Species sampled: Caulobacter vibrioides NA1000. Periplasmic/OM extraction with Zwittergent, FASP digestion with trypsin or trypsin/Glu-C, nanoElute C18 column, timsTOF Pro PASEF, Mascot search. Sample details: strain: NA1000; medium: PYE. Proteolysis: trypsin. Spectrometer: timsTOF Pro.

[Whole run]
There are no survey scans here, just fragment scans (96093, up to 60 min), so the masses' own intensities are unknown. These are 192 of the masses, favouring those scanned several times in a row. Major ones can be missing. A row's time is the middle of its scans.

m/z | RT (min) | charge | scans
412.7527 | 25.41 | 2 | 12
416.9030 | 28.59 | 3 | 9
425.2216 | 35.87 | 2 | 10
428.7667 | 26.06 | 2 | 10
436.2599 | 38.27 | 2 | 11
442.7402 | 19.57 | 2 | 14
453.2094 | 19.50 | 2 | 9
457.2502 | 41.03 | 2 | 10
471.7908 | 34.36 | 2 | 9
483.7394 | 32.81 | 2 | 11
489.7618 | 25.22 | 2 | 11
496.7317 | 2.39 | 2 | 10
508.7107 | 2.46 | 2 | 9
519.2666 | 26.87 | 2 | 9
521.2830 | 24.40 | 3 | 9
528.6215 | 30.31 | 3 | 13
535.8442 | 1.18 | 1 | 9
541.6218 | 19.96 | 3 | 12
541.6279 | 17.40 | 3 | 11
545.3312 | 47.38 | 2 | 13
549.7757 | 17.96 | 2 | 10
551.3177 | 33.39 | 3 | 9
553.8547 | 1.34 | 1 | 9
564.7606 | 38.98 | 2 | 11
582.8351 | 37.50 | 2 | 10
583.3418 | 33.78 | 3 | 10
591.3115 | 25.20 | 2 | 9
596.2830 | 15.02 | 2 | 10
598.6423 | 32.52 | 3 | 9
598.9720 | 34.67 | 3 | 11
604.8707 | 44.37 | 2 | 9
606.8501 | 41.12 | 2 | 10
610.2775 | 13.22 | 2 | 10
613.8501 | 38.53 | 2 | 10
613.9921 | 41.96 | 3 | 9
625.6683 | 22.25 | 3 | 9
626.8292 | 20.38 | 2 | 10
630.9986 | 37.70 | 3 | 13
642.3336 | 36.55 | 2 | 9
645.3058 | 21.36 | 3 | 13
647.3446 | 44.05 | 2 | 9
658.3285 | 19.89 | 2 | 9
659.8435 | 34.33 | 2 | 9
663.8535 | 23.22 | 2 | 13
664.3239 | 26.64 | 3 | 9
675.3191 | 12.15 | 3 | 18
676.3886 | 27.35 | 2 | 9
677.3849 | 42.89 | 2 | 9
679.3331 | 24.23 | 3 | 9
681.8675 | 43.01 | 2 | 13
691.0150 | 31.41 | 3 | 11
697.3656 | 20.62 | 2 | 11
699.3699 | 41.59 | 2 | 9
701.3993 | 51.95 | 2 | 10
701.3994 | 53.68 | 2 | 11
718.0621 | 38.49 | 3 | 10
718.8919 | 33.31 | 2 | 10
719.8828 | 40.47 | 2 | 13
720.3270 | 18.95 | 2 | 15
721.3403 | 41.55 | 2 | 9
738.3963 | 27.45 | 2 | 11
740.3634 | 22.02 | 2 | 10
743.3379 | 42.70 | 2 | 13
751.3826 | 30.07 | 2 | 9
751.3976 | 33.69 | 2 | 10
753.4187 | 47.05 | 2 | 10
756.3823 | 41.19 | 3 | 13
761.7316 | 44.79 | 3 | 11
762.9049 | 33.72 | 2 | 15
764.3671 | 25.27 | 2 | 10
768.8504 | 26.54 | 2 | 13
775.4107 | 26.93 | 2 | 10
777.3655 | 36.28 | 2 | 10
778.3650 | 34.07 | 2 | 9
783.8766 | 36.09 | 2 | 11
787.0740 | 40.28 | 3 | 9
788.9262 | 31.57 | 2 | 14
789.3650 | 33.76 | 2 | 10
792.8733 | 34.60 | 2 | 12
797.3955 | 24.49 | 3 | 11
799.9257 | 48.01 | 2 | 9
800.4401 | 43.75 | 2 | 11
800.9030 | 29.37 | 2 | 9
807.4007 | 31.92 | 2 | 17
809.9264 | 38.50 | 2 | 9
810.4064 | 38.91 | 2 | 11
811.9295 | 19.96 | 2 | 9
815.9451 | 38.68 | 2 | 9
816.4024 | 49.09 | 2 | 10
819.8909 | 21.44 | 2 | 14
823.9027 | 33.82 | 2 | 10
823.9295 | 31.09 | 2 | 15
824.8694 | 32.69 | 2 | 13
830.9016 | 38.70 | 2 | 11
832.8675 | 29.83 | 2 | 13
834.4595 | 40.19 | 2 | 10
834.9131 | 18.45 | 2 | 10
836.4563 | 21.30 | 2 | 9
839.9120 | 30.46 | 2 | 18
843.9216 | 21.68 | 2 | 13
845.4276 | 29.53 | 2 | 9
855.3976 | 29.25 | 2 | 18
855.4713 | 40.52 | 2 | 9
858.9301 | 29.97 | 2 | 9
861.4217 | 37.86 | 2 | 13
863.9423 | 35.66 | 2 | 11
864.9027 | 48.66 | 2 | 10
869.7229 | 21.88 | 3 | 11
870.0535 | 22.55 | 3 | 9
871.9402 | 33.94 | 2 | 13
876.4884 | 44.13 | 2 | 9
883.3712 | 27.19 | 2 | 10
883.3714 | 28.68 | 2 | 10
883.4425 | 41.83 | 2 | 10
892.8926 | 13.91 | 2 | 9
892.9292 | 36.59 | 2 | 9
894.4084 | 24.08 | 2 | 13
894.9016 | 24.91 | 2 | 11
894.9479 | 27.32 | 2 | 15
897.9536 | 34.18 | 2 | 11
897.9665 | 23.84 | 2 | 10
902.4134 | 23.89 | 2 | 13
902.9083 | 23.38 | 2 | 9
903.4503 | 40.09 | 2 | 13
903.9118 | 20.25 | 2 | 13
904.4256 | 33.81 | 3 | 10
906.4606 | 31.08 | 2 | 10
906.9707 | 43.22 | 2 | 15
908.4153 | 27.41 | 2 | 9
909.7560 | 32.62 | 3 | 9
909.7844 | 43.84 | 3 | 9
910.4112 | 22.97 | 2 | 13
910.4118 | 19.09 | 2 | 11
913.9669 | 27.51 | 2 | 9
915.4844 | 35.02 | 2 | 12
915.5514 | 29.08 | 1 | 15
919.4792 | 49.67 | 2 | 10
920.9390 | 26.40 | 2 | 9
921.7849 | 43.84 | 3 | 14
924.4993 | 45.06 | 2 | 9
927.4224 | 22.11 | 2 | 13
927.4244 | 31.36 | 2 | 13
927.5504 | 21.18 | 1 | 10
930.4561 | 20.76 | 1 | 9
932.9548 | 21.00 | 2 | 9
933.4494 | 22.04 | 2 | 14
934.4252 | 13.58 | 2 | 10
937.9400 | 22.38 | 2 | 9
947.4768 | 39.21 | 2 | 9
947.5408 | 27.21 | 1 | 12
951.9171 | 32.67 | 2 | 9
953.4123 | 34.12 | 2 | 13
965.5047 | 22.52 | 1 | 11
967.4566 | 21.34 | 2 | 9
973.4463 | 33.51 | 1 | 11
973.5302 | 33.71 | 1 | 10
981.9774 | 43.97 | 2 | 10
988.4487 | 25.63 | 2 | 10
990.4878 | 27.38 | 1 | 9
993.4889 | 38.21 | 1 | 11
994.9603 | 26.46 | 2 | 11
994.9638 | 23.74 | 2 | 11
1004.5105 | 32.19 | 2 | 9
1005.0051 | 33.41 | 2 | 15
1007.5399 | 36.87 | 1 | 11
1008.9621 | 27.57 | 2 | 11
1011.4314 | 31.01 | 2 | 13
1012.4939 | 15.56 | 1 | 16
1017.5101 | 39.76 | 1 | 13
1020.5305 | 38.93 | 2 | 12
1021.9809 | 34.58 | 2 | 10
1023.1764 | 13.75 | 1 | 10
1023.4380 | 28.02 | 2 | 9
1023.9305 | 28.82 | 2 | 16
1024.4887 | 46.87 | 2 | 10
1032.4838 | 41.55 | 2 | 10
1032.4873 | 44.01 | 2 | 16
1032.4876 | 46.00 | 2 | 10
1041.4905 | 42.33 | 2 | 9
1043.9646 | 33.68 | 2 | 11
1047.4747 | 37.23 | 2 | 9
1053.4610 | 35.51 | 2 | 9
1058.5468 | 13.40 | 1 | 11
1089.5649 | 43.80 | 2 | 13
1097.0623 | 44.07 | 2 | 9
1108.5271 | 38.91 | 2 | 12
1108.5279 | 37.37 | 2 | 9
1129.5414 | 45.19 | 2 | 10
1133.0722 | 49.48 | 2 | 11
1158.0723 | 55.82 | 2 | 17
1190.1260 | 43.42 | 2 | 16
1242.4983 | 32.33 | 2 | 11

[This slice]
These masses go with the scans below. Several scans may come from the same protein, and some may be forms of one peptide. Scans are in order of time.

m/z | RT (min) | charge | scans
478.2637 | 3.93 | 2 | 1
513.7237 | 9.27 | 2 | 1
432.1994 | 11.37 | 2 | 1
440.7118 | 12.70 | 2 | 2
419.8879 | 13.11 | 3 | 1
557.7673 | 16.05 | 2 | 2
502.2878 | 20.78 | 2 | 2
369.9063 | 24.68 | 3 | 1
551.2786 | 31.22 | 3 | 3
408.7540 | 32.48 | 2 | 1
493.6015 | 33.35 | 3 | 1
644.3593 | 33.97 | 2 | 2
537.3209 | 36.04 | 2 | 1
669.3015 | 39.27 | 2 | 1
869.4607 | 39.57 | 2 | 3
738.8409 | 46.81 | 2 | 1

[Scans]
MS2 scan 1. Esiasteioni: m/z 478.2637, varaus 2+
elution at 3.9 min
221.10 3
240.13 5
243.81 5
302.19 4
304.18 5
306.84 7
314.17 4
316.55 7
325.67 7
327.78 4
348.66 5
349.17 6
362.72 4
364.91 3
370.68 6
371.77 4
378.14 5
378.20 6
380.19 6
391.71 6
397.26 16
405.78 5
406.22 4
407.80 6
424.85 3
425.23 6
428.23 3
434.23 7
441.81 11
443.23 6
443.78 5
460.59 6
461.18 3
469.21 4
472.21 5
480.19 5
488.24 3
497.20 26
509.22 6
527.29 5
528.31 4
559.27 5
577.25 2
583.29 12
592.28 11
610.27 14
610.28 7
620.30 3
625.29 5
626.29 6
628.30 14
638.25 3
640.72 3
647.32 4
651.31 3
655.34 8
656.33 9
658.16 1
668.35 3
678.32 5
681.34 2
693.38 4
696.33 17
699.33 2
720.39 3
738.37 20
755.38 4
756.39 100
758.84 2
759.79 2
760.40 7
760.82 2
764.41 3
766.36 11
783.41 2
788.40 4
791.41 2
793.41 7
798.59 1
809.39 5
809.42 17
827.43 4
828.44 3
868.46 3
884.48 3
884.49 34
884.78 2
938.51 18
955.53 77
Ion assignments: 756.39 = y6 | 955.53 = p | 497.20 = internal TEEH | 738.37 = y6-H2O | 696.33 = b6 | 397.26 = y3 | 655.34 = y5 | 434.23 = y7-NH3++ | 380.19 = internal EHL | 348.66 = b6++ | 678.32 = b6-H2O | 559.27 = b5 | 488.24 = internal KTEE | 884.48 = y7
Best candidate: AKTEEHLK
Confidence in the match: firm
Source protein: DUF885 domain-containing protein (CCNA_03382, A0A0H3CCY9)

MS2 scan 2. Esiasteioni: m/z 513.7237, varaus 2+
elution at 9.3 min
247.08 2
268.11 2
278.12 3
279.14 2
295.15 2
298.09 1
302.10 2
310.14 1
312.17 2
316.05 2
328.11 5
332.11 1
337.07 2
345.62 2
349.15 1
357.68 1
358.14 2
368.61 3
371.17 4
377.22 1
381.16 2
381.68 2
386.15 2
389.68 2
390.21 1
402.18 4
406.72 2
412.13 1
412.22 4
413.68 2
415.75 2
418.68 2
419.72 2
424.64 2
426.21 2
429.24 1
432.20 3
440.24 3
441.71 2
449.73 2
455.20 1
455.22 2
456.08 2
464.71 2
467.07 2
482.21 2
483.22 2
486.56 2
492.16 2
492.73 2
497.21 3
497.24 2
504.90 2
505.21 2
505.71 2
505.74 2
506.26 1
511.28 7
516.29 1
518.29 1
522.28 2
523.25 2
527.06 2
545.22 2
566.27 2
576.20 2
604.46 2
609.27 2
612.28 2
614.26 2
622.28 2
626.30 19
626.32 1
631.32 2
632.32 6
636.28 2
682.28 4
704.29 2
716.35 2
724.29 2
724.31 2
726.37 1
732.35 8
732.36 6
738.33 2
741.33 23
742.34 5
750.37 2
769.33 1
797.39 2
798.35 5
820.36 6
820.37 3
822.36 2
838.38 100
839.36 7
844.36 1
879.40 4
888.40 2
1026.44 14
Ion assignments: 838.38 = y7 | 741.33 = y6 | 626.30 = y5 | 1026.44 = p | 511.28 = y4 | 328.11 = internal PDD | 371.17 = y6++ | 820.37 = y7-H2O | 440.24 = y3 | 302.10 = internal DDA | 295.15 = y2-NH3 | 609.27 = y5-NH3 | 268.11 = b3-H2O | 312.17 = y2 | 505.21 = p-NH3++
Best candidate: GMPDDAQHR
Confidence in the match: firm
Source protein: Glycosyltransferase (CCNA_01065, A0A0H3C5G2)

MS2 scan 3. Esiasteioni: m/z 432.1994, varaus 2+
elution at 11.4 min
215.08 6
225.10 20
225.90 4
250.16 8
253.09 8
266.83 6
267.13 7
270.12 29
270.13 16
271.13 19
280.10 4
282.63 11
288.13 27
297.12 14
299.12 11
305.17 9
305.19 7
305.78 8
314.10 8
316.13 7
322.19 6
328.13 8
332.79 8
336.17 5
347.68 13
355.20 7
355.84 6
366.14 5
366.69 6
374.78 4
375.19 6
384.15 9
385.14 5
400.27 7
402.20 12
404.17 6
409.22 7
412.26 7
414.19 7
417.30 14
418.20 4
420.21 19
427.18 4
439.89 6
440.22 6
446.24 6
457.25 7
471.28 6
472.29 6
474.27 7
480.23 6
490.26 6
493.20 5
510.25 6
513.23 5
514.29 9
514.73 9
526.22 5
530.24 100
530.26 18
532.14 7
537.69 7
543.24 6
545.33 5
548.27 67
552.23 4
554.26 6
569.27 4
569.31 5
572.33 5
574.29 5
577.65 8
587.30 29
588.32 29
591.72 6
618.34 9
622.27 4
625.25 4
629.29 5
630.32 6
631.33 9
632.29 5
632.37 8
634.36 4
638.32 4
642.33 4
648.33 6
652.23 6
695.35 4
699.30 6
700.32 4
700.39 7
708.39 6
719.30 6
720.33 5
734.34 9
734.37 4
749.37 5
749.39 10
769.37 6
Ion assignments: 548.27 = y5 | 288.13 = a2 | 420.21 = y4 | 530.26 = y5-H2O | 402.20 = y4-H2O | 734.34 = y6 | 316.13 = b2
Best candidate: EWQDSAK
Confidence in the match: good
Source protein: DUF885 domain-containing protein (CCNA_03382, A0A0H3CCY9)

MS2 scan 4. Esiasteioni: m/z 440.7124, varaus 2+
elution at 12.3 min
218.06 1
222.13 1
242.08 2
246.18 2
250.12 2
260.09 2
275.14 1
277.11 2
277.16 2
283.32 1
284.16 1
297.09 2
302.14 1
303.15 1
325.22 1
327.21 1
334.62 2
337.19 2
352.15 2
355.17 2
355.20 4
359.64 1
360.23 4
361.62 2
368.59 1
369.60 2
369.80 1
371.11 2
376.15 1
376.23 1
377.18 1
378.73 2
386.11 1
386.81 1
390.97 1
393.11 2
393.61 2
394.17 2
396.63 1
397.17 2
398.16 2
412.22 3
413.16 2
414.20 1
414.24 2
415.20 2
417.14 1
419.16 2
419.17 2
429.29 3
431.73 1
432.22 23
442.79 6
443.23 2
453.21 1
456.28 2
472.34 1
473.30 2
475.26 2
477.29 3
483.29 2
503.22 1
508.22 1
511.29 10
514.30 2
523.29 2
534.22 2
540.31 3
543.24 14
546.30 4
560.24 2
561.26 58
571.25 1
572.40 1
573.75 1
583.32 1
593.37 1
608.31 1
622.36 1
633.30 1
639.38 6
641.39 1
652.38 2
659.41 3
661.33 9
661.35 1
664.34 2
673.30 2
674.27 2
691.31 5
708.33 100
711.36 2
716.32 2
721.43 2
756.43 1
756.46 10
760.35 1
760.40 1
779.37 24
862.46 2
Ion assignments: 708.33 = y5 | 561.26 = y4 | 779.37 = y6 | 432.22 = y3 | 543.24 = y4-H2O | 691.31 = y5-NH3 | 415.20 = y3-NH3 | 534.22 = internal FEQE | 560.24 = b5-NH3 | 414.20 = y3-H2O
Best candidate: TAFEQER
Confidence in the match: firm
Source protein: DUF885 domain-containing protein (CCNA_03382, A0A0H3CCY9)

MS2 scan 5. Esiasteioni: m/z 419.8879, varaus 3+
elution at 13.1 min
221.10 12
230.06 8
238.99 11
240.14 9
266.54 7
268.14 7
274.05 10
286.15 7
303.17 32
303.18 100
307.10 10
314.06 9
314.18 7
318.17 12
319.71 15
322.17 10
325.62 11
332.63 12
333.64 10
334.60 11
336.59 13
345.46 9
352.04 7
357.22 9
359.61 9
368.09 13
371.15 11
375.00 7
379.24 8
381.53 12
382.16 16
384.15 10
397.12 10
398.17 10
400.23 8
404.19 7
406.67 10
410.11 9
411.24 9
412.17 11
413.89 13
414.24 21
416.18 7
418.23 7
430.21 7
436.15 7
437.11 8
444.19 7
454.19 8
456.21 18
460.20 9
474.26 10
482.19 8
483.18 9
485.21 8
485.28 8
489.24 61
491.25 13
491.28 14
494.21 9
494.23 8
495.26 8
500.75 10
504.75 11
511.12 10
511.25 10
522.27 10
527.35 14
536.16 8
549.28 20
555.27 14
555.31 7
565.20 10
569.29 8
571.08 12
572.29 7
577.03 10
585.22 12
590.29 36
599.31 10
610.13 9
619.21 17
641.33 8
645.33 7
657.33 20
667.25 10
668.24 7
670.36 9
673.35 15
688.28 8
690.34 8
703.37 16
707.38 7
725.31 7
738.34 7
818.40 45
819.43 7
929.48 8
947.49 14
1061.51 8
Ion assignments: 303.18 = y2 | 489.24 = y4 | 818.40 = y7 | 590.29 = y5 | 703.37 = y6 | 555.27 = b5 | 522.27 = y9-H2O++ | 569.29 = internal PDKDL | 929.48 = y8-NH3 | 1061.51 = y9 | 286.15 = y2-NH3
Best candidate: VPDKDLTADQR
Confidence in the match: firm
Source protein: DUF885 domain-containing protein (CCNA_03382, A0A0H3CCY9)

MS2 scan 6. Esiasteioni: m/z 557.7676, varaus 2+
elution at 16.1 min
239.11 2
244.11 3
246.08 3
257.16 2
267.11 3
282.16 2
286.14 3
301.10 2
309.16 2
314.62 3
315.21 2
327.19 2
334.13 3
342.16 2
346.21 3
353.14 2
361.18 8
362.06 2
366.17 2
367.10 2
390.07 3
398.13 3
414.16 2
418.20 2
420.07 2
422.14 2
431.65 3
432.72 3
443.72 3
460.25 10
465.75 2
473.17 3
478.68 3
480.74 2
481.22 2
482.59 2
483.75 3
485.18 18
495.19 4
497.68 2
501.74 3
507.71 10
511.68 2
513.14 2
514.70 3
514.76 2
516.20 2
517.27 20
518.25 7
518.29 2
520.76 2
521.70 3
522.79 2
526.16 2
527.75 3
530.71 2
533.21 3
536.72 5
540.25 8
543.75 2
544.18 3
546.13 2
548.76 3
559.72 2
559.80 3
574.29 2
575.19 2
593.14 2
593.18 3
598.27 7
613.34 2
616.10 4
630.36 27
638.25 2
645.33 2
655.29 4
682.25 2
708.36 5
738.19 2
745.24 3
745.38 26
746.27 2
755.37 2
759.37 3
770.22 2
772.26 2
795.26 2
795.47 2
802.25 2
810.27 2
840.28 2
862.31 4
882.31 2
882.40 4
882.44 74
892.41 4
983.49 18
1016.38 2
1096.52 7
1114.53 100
Ion assignments: 1114.53 = p | 882.44 = y8 | 630.36 = y6 | 745.38 = y7 | 517.27 = y5 | 983.49 = y9 | 485.18 = b4 | 460.25 = y4 | 361.18 = y3 | 598.27 = b5 | 655.29 = b6 | 286.14 = internal DLG | 548.76 = p-H2O++ | 432.72 = y8-H2O++ | 342.16 = a3
Best candidate: MTHDLGVADR
Confidence in the match: firm
Source protein: Glycosyltransferase (CCNA_01065, A0A0H3C5G2)

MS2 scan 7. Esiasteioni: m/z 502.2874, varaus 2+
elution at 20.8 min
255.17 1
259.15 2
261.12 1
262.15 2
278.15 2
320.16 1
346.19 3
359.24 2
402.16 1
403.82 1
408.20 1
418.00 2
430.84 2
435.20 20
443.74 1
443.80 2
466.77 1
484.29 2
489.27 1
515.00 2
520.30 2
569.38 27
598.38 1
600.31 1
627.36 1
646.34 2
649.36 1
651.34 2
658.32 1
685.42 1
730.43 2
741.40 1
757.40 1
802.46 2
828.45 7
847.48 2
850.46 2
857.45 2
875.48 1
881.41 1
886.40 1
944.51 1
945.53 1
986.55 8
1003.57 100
Ion assignments: 1003.57 = p | 569.38 = y5 | 435.20 = b3 | 847.48 = y7 | 359.24 = y3 | 741.40 = b6-NH3
Best candidate: RYDPILAR
Confidence in the match: good
Source protein: DUF885 domain-containing protein (CCNA_03382, A0A0H3CCY9)

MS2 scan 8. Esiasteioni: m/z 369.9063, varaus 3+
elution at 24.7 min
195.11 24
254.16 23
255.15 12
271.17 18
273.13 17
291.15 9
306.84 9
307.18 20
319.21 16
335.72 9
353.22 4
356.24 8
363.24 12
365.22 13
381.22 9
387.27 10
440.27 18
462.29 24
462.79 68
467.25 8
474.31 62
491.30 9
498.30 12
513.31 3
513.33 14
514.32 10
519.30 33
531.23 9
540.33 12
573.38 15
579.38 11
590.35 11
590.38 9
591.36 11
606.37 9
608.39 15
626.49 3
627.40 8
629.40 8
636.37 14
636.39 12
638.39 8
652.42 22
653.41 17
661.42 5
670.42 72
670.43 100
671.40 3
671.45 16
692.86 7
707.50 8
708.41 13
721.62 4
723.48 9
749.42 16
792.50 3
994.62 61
Ion assignments: 670.43 = y6 | 474.31 = y4 | 994.62 = y9 | 462.29 = y8++ | 652.42 = y6-H2O | 271.17 = y2-NH3 | 653.41 = y6-NH3 | 573.38 = y5 | 387.27 = y3 | 335.72 = y6++
Best candidate: LAPRPVSVLR
Confidence in the match: firm
Source protein: DUF885 domain-containing protein (CCNA_03382, A0A0H3CCY9)

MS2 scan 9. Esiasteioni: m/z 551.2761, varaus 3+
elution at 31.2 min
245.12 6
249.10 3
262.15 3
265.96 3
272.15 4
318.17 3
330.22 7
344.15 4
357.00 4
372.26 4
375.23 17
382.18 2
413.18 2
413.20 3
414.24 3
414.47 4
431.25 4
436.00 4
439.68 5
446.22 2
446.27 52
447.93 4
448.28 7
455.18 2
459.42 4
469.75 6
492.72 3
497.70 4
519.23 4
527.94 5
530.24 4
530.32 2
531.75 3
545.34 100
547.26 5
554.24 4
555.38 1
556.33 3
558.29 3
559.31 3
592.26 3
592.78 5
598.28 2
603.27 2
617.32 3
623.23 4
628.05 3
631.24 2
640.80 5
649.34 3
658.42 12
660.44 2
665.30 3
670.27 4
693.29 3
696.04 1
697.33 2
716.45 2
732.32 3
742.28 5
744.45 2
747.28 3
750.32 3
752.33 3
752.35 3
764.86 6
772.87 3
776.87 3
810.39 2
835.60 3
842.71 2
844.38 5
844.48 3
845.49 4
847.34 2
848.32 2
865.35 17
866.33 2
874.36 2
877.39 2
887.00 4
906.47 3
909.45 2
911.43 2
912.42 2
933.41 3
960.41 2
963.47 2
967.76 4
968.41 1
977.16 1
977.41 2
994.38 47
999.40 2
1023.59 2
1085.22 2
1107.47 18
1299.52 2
Ion assignments: 545.34 = y5 | 446.27 = y4 | 994.38 = b9 | 1107.47 = b10 | 375.23 = y3 | 865.35 = b8 | 658.42 = y6 | 245.12 = y2-NH3 | 530.24 = b5 | 554.24 = b10++ | 497.70 = b9++ | 665.30 = a6 | 262.15 = y2 | 732.32 = b7-H2O | 693.29 = b6 | 750.32 = b7 | 847.34 = b8-H2O
Best candidate: FSHTGYGDEIVAISR
Confidence in the match: firm
Source protein: Glycosyltransferase (CCNA_01065, A0A0H3C5G2)

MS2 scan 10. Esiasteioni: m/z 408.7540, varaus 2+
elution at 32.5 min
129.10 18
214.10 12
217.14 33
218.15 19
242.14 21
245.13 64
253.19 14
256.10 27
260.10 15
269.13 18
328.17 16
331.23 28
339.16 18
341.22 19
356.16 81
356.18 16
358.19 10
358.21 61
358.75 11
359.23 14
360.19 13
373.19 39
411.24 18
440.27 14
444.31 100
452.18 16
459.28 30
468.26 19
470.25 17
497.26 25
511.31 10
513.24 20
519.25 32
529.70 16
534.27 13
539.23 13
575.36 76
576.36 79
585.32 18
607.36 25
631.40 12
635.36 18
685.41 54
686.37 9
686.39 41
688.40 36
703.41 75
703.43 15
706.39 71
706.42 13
Ion assignments: 444.31 = y4 | 356.16 = b3-NH3 | 575.36 = y5 | 703.41 = y6 | 358.21 = internal MLL | 686.39 = y6-NH3 | 373.19 = b3 | 331.23 = y3 | 218.15 = y2 | 468.26 = b4-H2O
Best candidate: LQMLLAK
Confidence in the match: firm
Source protein: DUF885 domain-containing protein (CCNA_03382, A0A0H3CCY9)

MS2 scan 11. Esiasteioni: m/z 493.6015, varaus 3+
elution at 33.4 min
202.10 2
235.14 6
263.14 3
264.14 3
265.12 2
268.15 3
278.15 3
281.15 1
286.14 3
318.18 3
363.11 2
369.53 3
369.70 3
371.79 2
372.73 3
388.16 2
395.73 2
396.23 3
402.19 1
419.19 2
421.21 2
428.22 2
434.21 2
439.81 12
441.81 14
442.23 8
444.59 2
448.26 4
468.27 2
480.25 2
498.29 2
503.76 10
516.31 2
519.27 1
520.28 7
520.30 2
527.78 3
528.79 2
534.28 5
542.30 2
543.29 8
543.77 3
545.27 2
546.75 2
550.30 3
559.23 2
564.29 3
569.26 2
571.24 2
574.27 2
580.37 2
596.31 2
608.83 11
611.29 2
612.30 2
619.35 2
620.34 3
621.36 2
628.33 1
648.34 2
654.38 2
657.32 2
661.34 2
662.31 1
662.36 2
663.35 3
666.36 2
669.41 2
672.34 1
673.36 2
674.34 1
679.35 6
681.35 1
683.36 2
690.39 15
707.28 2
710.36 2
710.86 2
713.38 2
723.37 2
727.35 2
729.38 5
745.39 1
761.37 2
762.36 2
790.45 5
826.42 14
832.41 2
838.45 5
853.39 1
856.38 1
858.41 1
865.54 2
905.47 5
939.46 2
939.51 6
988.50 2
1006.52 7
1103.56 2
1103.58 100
Ion assignments: 1103.58 = y10 | 608.83 = y11++ | 503.76 = y9++ | 543.29 = b10-NH3++ | 1006.52 = y9 | 235.14 = a2 | 905.47 = y8 | 790.45 = y7 | 448.26 = y4 | 543.77 = y10-NH3++ | 278.15 = y2 | 286.14 = internal VDA | 263.14 = b2 | 662.36 = y6 | 988.50 = y9-H2O | 545.27 = y5-H2O | 395.73 = y7++
Best candidate: YVIPTDKVDAVMK
Confidence in the match: firm
Source protein: DUF885 domain-containing protein (CCNA_03382, A0A0H3CCY9)

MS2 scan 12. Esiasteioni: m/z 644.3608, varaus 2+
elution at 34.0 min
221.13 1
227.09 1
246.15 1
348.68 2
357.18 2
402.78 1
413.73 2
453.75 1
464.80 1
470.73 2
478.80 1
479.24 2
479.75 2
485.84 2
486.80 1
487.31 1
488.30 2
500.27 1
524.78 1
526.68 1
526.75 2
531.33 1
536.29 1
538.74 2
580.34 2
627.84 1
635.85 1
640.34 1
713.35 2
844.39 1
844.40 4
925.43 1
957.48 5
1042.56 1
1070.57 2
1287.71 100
Ion assignments: 1287.71 = p | 957.48 = b8 | 844.40 = b7 | 713.35 = b6 | 357.18 = b6++ | 470.73 = b8-NH3++ | 1070.57 = b9 | 479.24 = b8++ | 635.85 = p-NH3++ | 486.80 = y8++
Best candidate: EADRLQMLLAK
Confidence in the match: good
Source protein: DUF885 domain-containing protein (CCNA_03382, A0A0H3CCY9)

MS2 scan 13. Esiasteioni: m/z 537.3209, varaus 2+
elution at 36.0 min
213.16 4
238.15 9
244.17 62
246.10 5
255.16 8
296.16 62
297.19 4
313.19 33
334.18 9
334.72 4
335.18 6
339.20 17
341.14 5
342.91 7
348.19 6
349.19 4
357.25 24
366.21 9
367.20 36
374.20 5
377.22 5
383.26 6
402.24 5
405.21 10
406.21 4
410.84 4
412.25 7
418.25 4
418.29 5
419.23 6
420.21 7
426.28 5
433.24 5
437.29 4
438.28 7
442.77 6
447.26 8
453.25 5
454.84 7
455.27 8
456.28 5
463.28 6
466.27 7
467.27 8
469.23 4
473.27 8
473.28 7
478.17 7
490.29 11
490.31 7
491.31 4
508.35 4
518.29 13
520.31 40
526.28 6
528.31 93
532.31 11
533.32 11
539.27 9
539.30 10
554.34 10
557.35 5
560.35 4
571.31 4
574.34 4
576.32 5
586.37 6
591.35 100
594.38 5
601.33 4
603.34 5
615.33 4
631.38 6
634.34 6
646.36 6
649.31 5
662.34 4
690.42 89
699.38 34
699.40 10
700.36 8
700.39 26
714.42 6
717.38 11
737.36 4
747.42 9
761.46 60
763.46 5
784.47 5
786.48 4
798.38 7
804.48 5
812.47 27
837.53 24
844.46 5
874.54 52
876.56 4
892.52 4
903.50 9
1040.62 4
Ion assignments: 591.35 = y5 | 528.31 = p-H2O++ | 690.42 = y6 | 244.17 = y2 | 296.16 = b3-NH3 | 761.46 = y7 | 874.54 = y8 | 520.31 = y4 | 367.20 = b4-NH3 | 699.38 = b7-H2O | 313.19 = b3 | 812.47 = b8-H2O | 357.25 = y3 | 405.21 = internal AVAY | 554.34 = b6 | 334.18 = internal VAY | 366.21 = b4-H2O | 447.26 = internal VAYL | 700.36 = b7-NH3 | 348.19 = internal AYL | 374.20 = internal YLP
Best candidate: QALAVAYLPK
Confidence in the match: firm
Source protein: Glycosyltransferase (CCNA_01065, A0A0H3C5G2)

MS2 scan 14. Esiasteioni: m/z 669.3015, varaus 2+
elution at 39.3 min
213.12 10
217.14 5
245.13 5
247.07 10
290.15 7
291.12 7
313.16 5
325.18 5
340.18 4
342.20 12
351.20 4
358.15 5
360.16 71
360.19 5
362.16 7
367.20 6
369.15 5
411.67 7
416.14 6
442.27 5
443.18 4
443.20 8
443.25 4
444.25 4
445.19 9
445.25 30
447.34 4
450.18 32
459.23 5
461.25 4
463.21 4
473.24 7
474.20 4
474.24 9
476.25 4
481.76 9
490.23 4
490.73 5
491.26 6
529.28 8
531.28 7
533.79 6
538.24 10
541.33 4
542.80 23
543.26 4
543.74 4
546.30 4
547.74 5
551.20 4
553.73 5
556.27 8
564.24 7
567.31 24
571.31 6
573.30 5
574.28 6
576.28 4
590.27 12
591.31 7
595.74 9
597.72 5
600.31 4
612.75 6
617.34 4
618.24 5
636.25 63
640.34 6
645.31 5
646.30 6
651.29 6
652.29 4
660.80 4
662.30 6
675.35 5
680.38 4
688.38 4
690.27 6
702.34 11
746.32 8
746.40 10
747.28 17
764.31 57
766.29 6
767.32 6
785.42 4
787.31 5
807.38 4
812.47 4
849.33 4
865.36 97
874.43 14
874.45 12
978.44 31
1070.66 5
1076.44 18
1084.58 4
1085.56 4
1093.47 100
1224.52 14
Ion assignments: 1093.47 = y8 | 865.36 = y6 | 360.16 = b3 | 636.25 = y4 | 764.31 = y5 | 450.18 = y3 | 978.44 = y7 | 445.25 = a4 | 1076.44 = y8-NH3 | 747.28 = y5-NH3 | 1224.52 = y9 | 702.34 = b6 | 247.07 = internal MD | 538.24 = y8-H2O++ | 556.27 = b5-H2O | 290.15 = y2 | 473.24 = b4 | 612.75 = y9++ | 574.28 = b5 | 217.14 = a2 | 245.13 = b2 | 618.24 = y4-H2O | 660.80 = p-NH3++
Best candidate: LMDLTQWC[+57.0215]DR
Confidence in the match: firm
Source protein: Glycosyltransferase (CCNA_01065, A0A0H3C5G2)

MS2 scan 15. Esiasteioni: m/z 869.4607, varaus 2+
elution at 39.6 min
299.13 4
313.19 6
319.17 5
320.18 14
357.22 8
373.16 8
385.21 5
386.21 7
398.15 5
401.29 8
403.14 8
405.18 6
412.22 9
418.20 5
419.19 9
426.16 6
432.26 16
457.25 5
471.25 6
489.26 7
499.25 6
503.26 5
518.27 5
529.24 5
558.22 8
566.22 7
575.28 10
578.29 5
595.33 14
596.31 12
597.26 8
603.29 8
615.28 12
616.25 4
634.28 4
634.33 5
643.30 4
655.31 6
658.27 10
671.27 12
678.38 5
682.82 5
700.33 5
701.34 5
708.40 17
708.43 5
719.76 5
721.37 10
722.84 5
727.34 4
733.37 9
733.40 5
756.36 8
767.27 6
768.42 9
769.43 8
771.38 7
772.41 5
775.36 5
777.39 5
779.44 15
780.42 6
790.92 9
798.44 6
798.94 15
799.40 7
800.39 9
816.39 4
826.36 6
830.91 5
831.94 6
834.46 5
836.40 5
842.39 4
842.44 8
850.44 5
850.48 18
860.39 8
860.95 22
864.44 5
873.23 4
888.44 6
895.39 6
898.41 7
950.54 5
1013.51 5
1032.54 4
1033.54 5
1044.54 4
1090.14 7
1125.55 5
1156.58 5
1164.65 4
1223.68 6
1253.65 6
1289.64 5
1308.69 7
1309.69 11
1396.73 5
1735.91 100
Ion assignments: 860.95 = p-NH3++ | 850.48 = y8 | 708.40 = y6 | 432.26 = y4 | 779.44 = y7 | 595.33 = y5 | 1309.69 = y13 M+1 | 412.22 = b5-H2O | 733.37 = y15-NH3++ | 1308.69 = y13 | 771.38 = b9-H2O | 386.21 = internal NTVA | 499.25 = b6-H2O | 888.44 = b10 | 798.44 = y16++ | 578.29 = y5-NH3 | 1013.51 = b12-NH3 | 319.17 = y3 | 1289.64 = b14-NH3 | 1164.65 = y11
Best candidate: AALSSSGNTVAALYLSGR
Confidence in the match: firm
Source protein: DUF885 domain-containing protein (CCNA_03382, A0A0H3CCY9)

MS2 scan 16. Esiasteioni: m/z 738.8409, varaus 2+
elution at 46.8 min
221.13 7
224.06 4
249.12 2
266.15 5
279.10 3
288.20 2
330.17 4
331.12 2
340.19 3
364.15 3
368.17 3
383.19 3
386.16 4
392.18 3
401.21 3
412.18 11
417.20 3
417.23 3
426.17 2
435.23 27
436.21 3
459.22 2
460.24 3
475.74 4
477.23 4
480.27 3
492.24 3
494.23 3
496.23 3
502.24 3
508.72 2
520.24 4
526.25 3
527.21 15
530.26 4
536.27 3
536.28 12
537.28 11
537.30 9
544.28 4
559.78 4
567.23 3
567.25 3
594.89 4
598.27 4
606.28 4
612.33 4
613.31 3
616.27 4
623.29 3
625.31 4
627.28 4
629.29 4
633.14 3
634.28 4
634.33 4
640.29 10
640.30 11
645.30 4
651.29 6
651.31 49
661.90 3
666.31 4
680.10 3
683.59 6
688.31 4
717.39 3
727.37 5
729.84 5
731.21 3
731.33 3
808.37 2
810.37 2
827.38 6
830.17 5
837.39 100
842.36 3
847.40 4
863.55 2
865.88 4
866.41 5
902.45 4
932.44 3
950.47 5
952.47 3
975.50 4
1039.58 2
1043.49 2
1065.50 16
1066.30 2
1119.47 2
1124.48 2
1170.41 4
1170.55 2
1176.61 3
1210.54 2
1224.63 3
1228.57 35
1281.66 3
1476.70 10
Ion assignments: 837.39 = y6 | 651.31 = y5 | 1228.57 = y9 | 435.23 = y3 | 1065.50 = y8 | 527.21 = b4 | 536.28 = y4 | 640.30 = b5 | 412.18 = b3 | 221.13 = a2 | 729.84 = p-H2O++ | 950.47 = y7 | 475.74 = y7++ | 634.28 = y5-NH3 | 392.18 = internal YDL | 279.10 = internal YD | 249.12 = b2 | 808.37 = b6-H2O | 1210.54 = y9-H2O
Best candidate: TFYDLWDTPYR
Confidence in the match: firm
Source protein: Glycosyltransferase (CCNA_01065, A0A0H3C5G2)

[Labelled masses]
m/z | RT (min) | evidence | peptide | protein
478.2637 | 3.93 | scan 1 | AKTEEHLK | DUF885 domain-containing protein (A0A0H3CCY9)
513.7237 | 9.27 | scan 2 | GMPDDAQHR | Glycosyltransferase (A0A0H3C5G2)
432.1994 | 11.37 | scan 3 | EWQDSAK | DUF885 domain-containing protein (A0A0H3CCY9)
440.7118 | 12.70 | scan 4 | TAFEQER | DUF885 domain-containing protein (A0A0H3CCY9)
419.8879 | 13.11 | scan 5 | VPDKDLTADQR | DUF885 domain-containing protein (A0A0H3CCY9)
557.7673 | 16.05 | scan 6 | MTHDLGVADR | Glycosyltransferase (A0A0H3C5G2)
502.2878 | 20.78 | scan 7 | RYDPILAR | DUF885 domain-containing protein (A0A0H3CCY9)
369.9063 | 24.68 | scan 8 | LAPRPVSVLR | DUF885 domain-containing protein (A0A0H3CCY9)
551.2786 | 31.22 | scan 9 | FSHTGYGDEIVAISR | Glycosyltransferase (A0A0H3C5G2)
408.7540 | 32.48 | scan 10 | LQMLLAK | DUF885 domain-containing protein (A0A0H3CCY9)
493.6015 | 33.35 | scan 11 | YVIPTDKVDAVMK | DUF885 domain-containing protein (A0A0H3CCY9)
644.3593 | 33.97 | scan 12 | EADRLQMLLAK | DUF885 domain-containing protein (A0A0H3CCY9)
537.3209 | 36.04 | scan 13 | QALAVAYLPK | Glycosyltransferase (A0A0H3C5G2)
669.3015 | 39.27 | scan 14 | LMDLTQWC[+57.0215]DR | Glycosyltransferase (A0A0H3C5G2)
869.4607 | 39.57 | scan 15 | AALSSSGNTVAALYLSGR | DUF885 domain-containing protein (A0A0H3CCY9)
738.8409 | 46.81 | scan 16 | TFYDLWDTPYR | Glycosyltransferase (A0A0H3C5G2)

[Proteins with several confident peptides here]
- Scans 1, 3, 4, 5, 7, 8, 10, 11, 12 and 15: 10 peptides of DUF885 domain-containing protein (CCNA_03382, A0A0H3CCY9). These scans cover residues 61-77, 79-100, 146-153, 175-187, 195-202, 309-315 and 338-355 of its 433 residues.
- Scans 2, 6, 9, 13, 14 and 16: 6 peptides of Glycosyltransferase (CCNA_01065, A0A0H3C5G2). These scans cover residues 58-67, 93-112, 164-178, 219-228 and 247-256 of its 345 residues.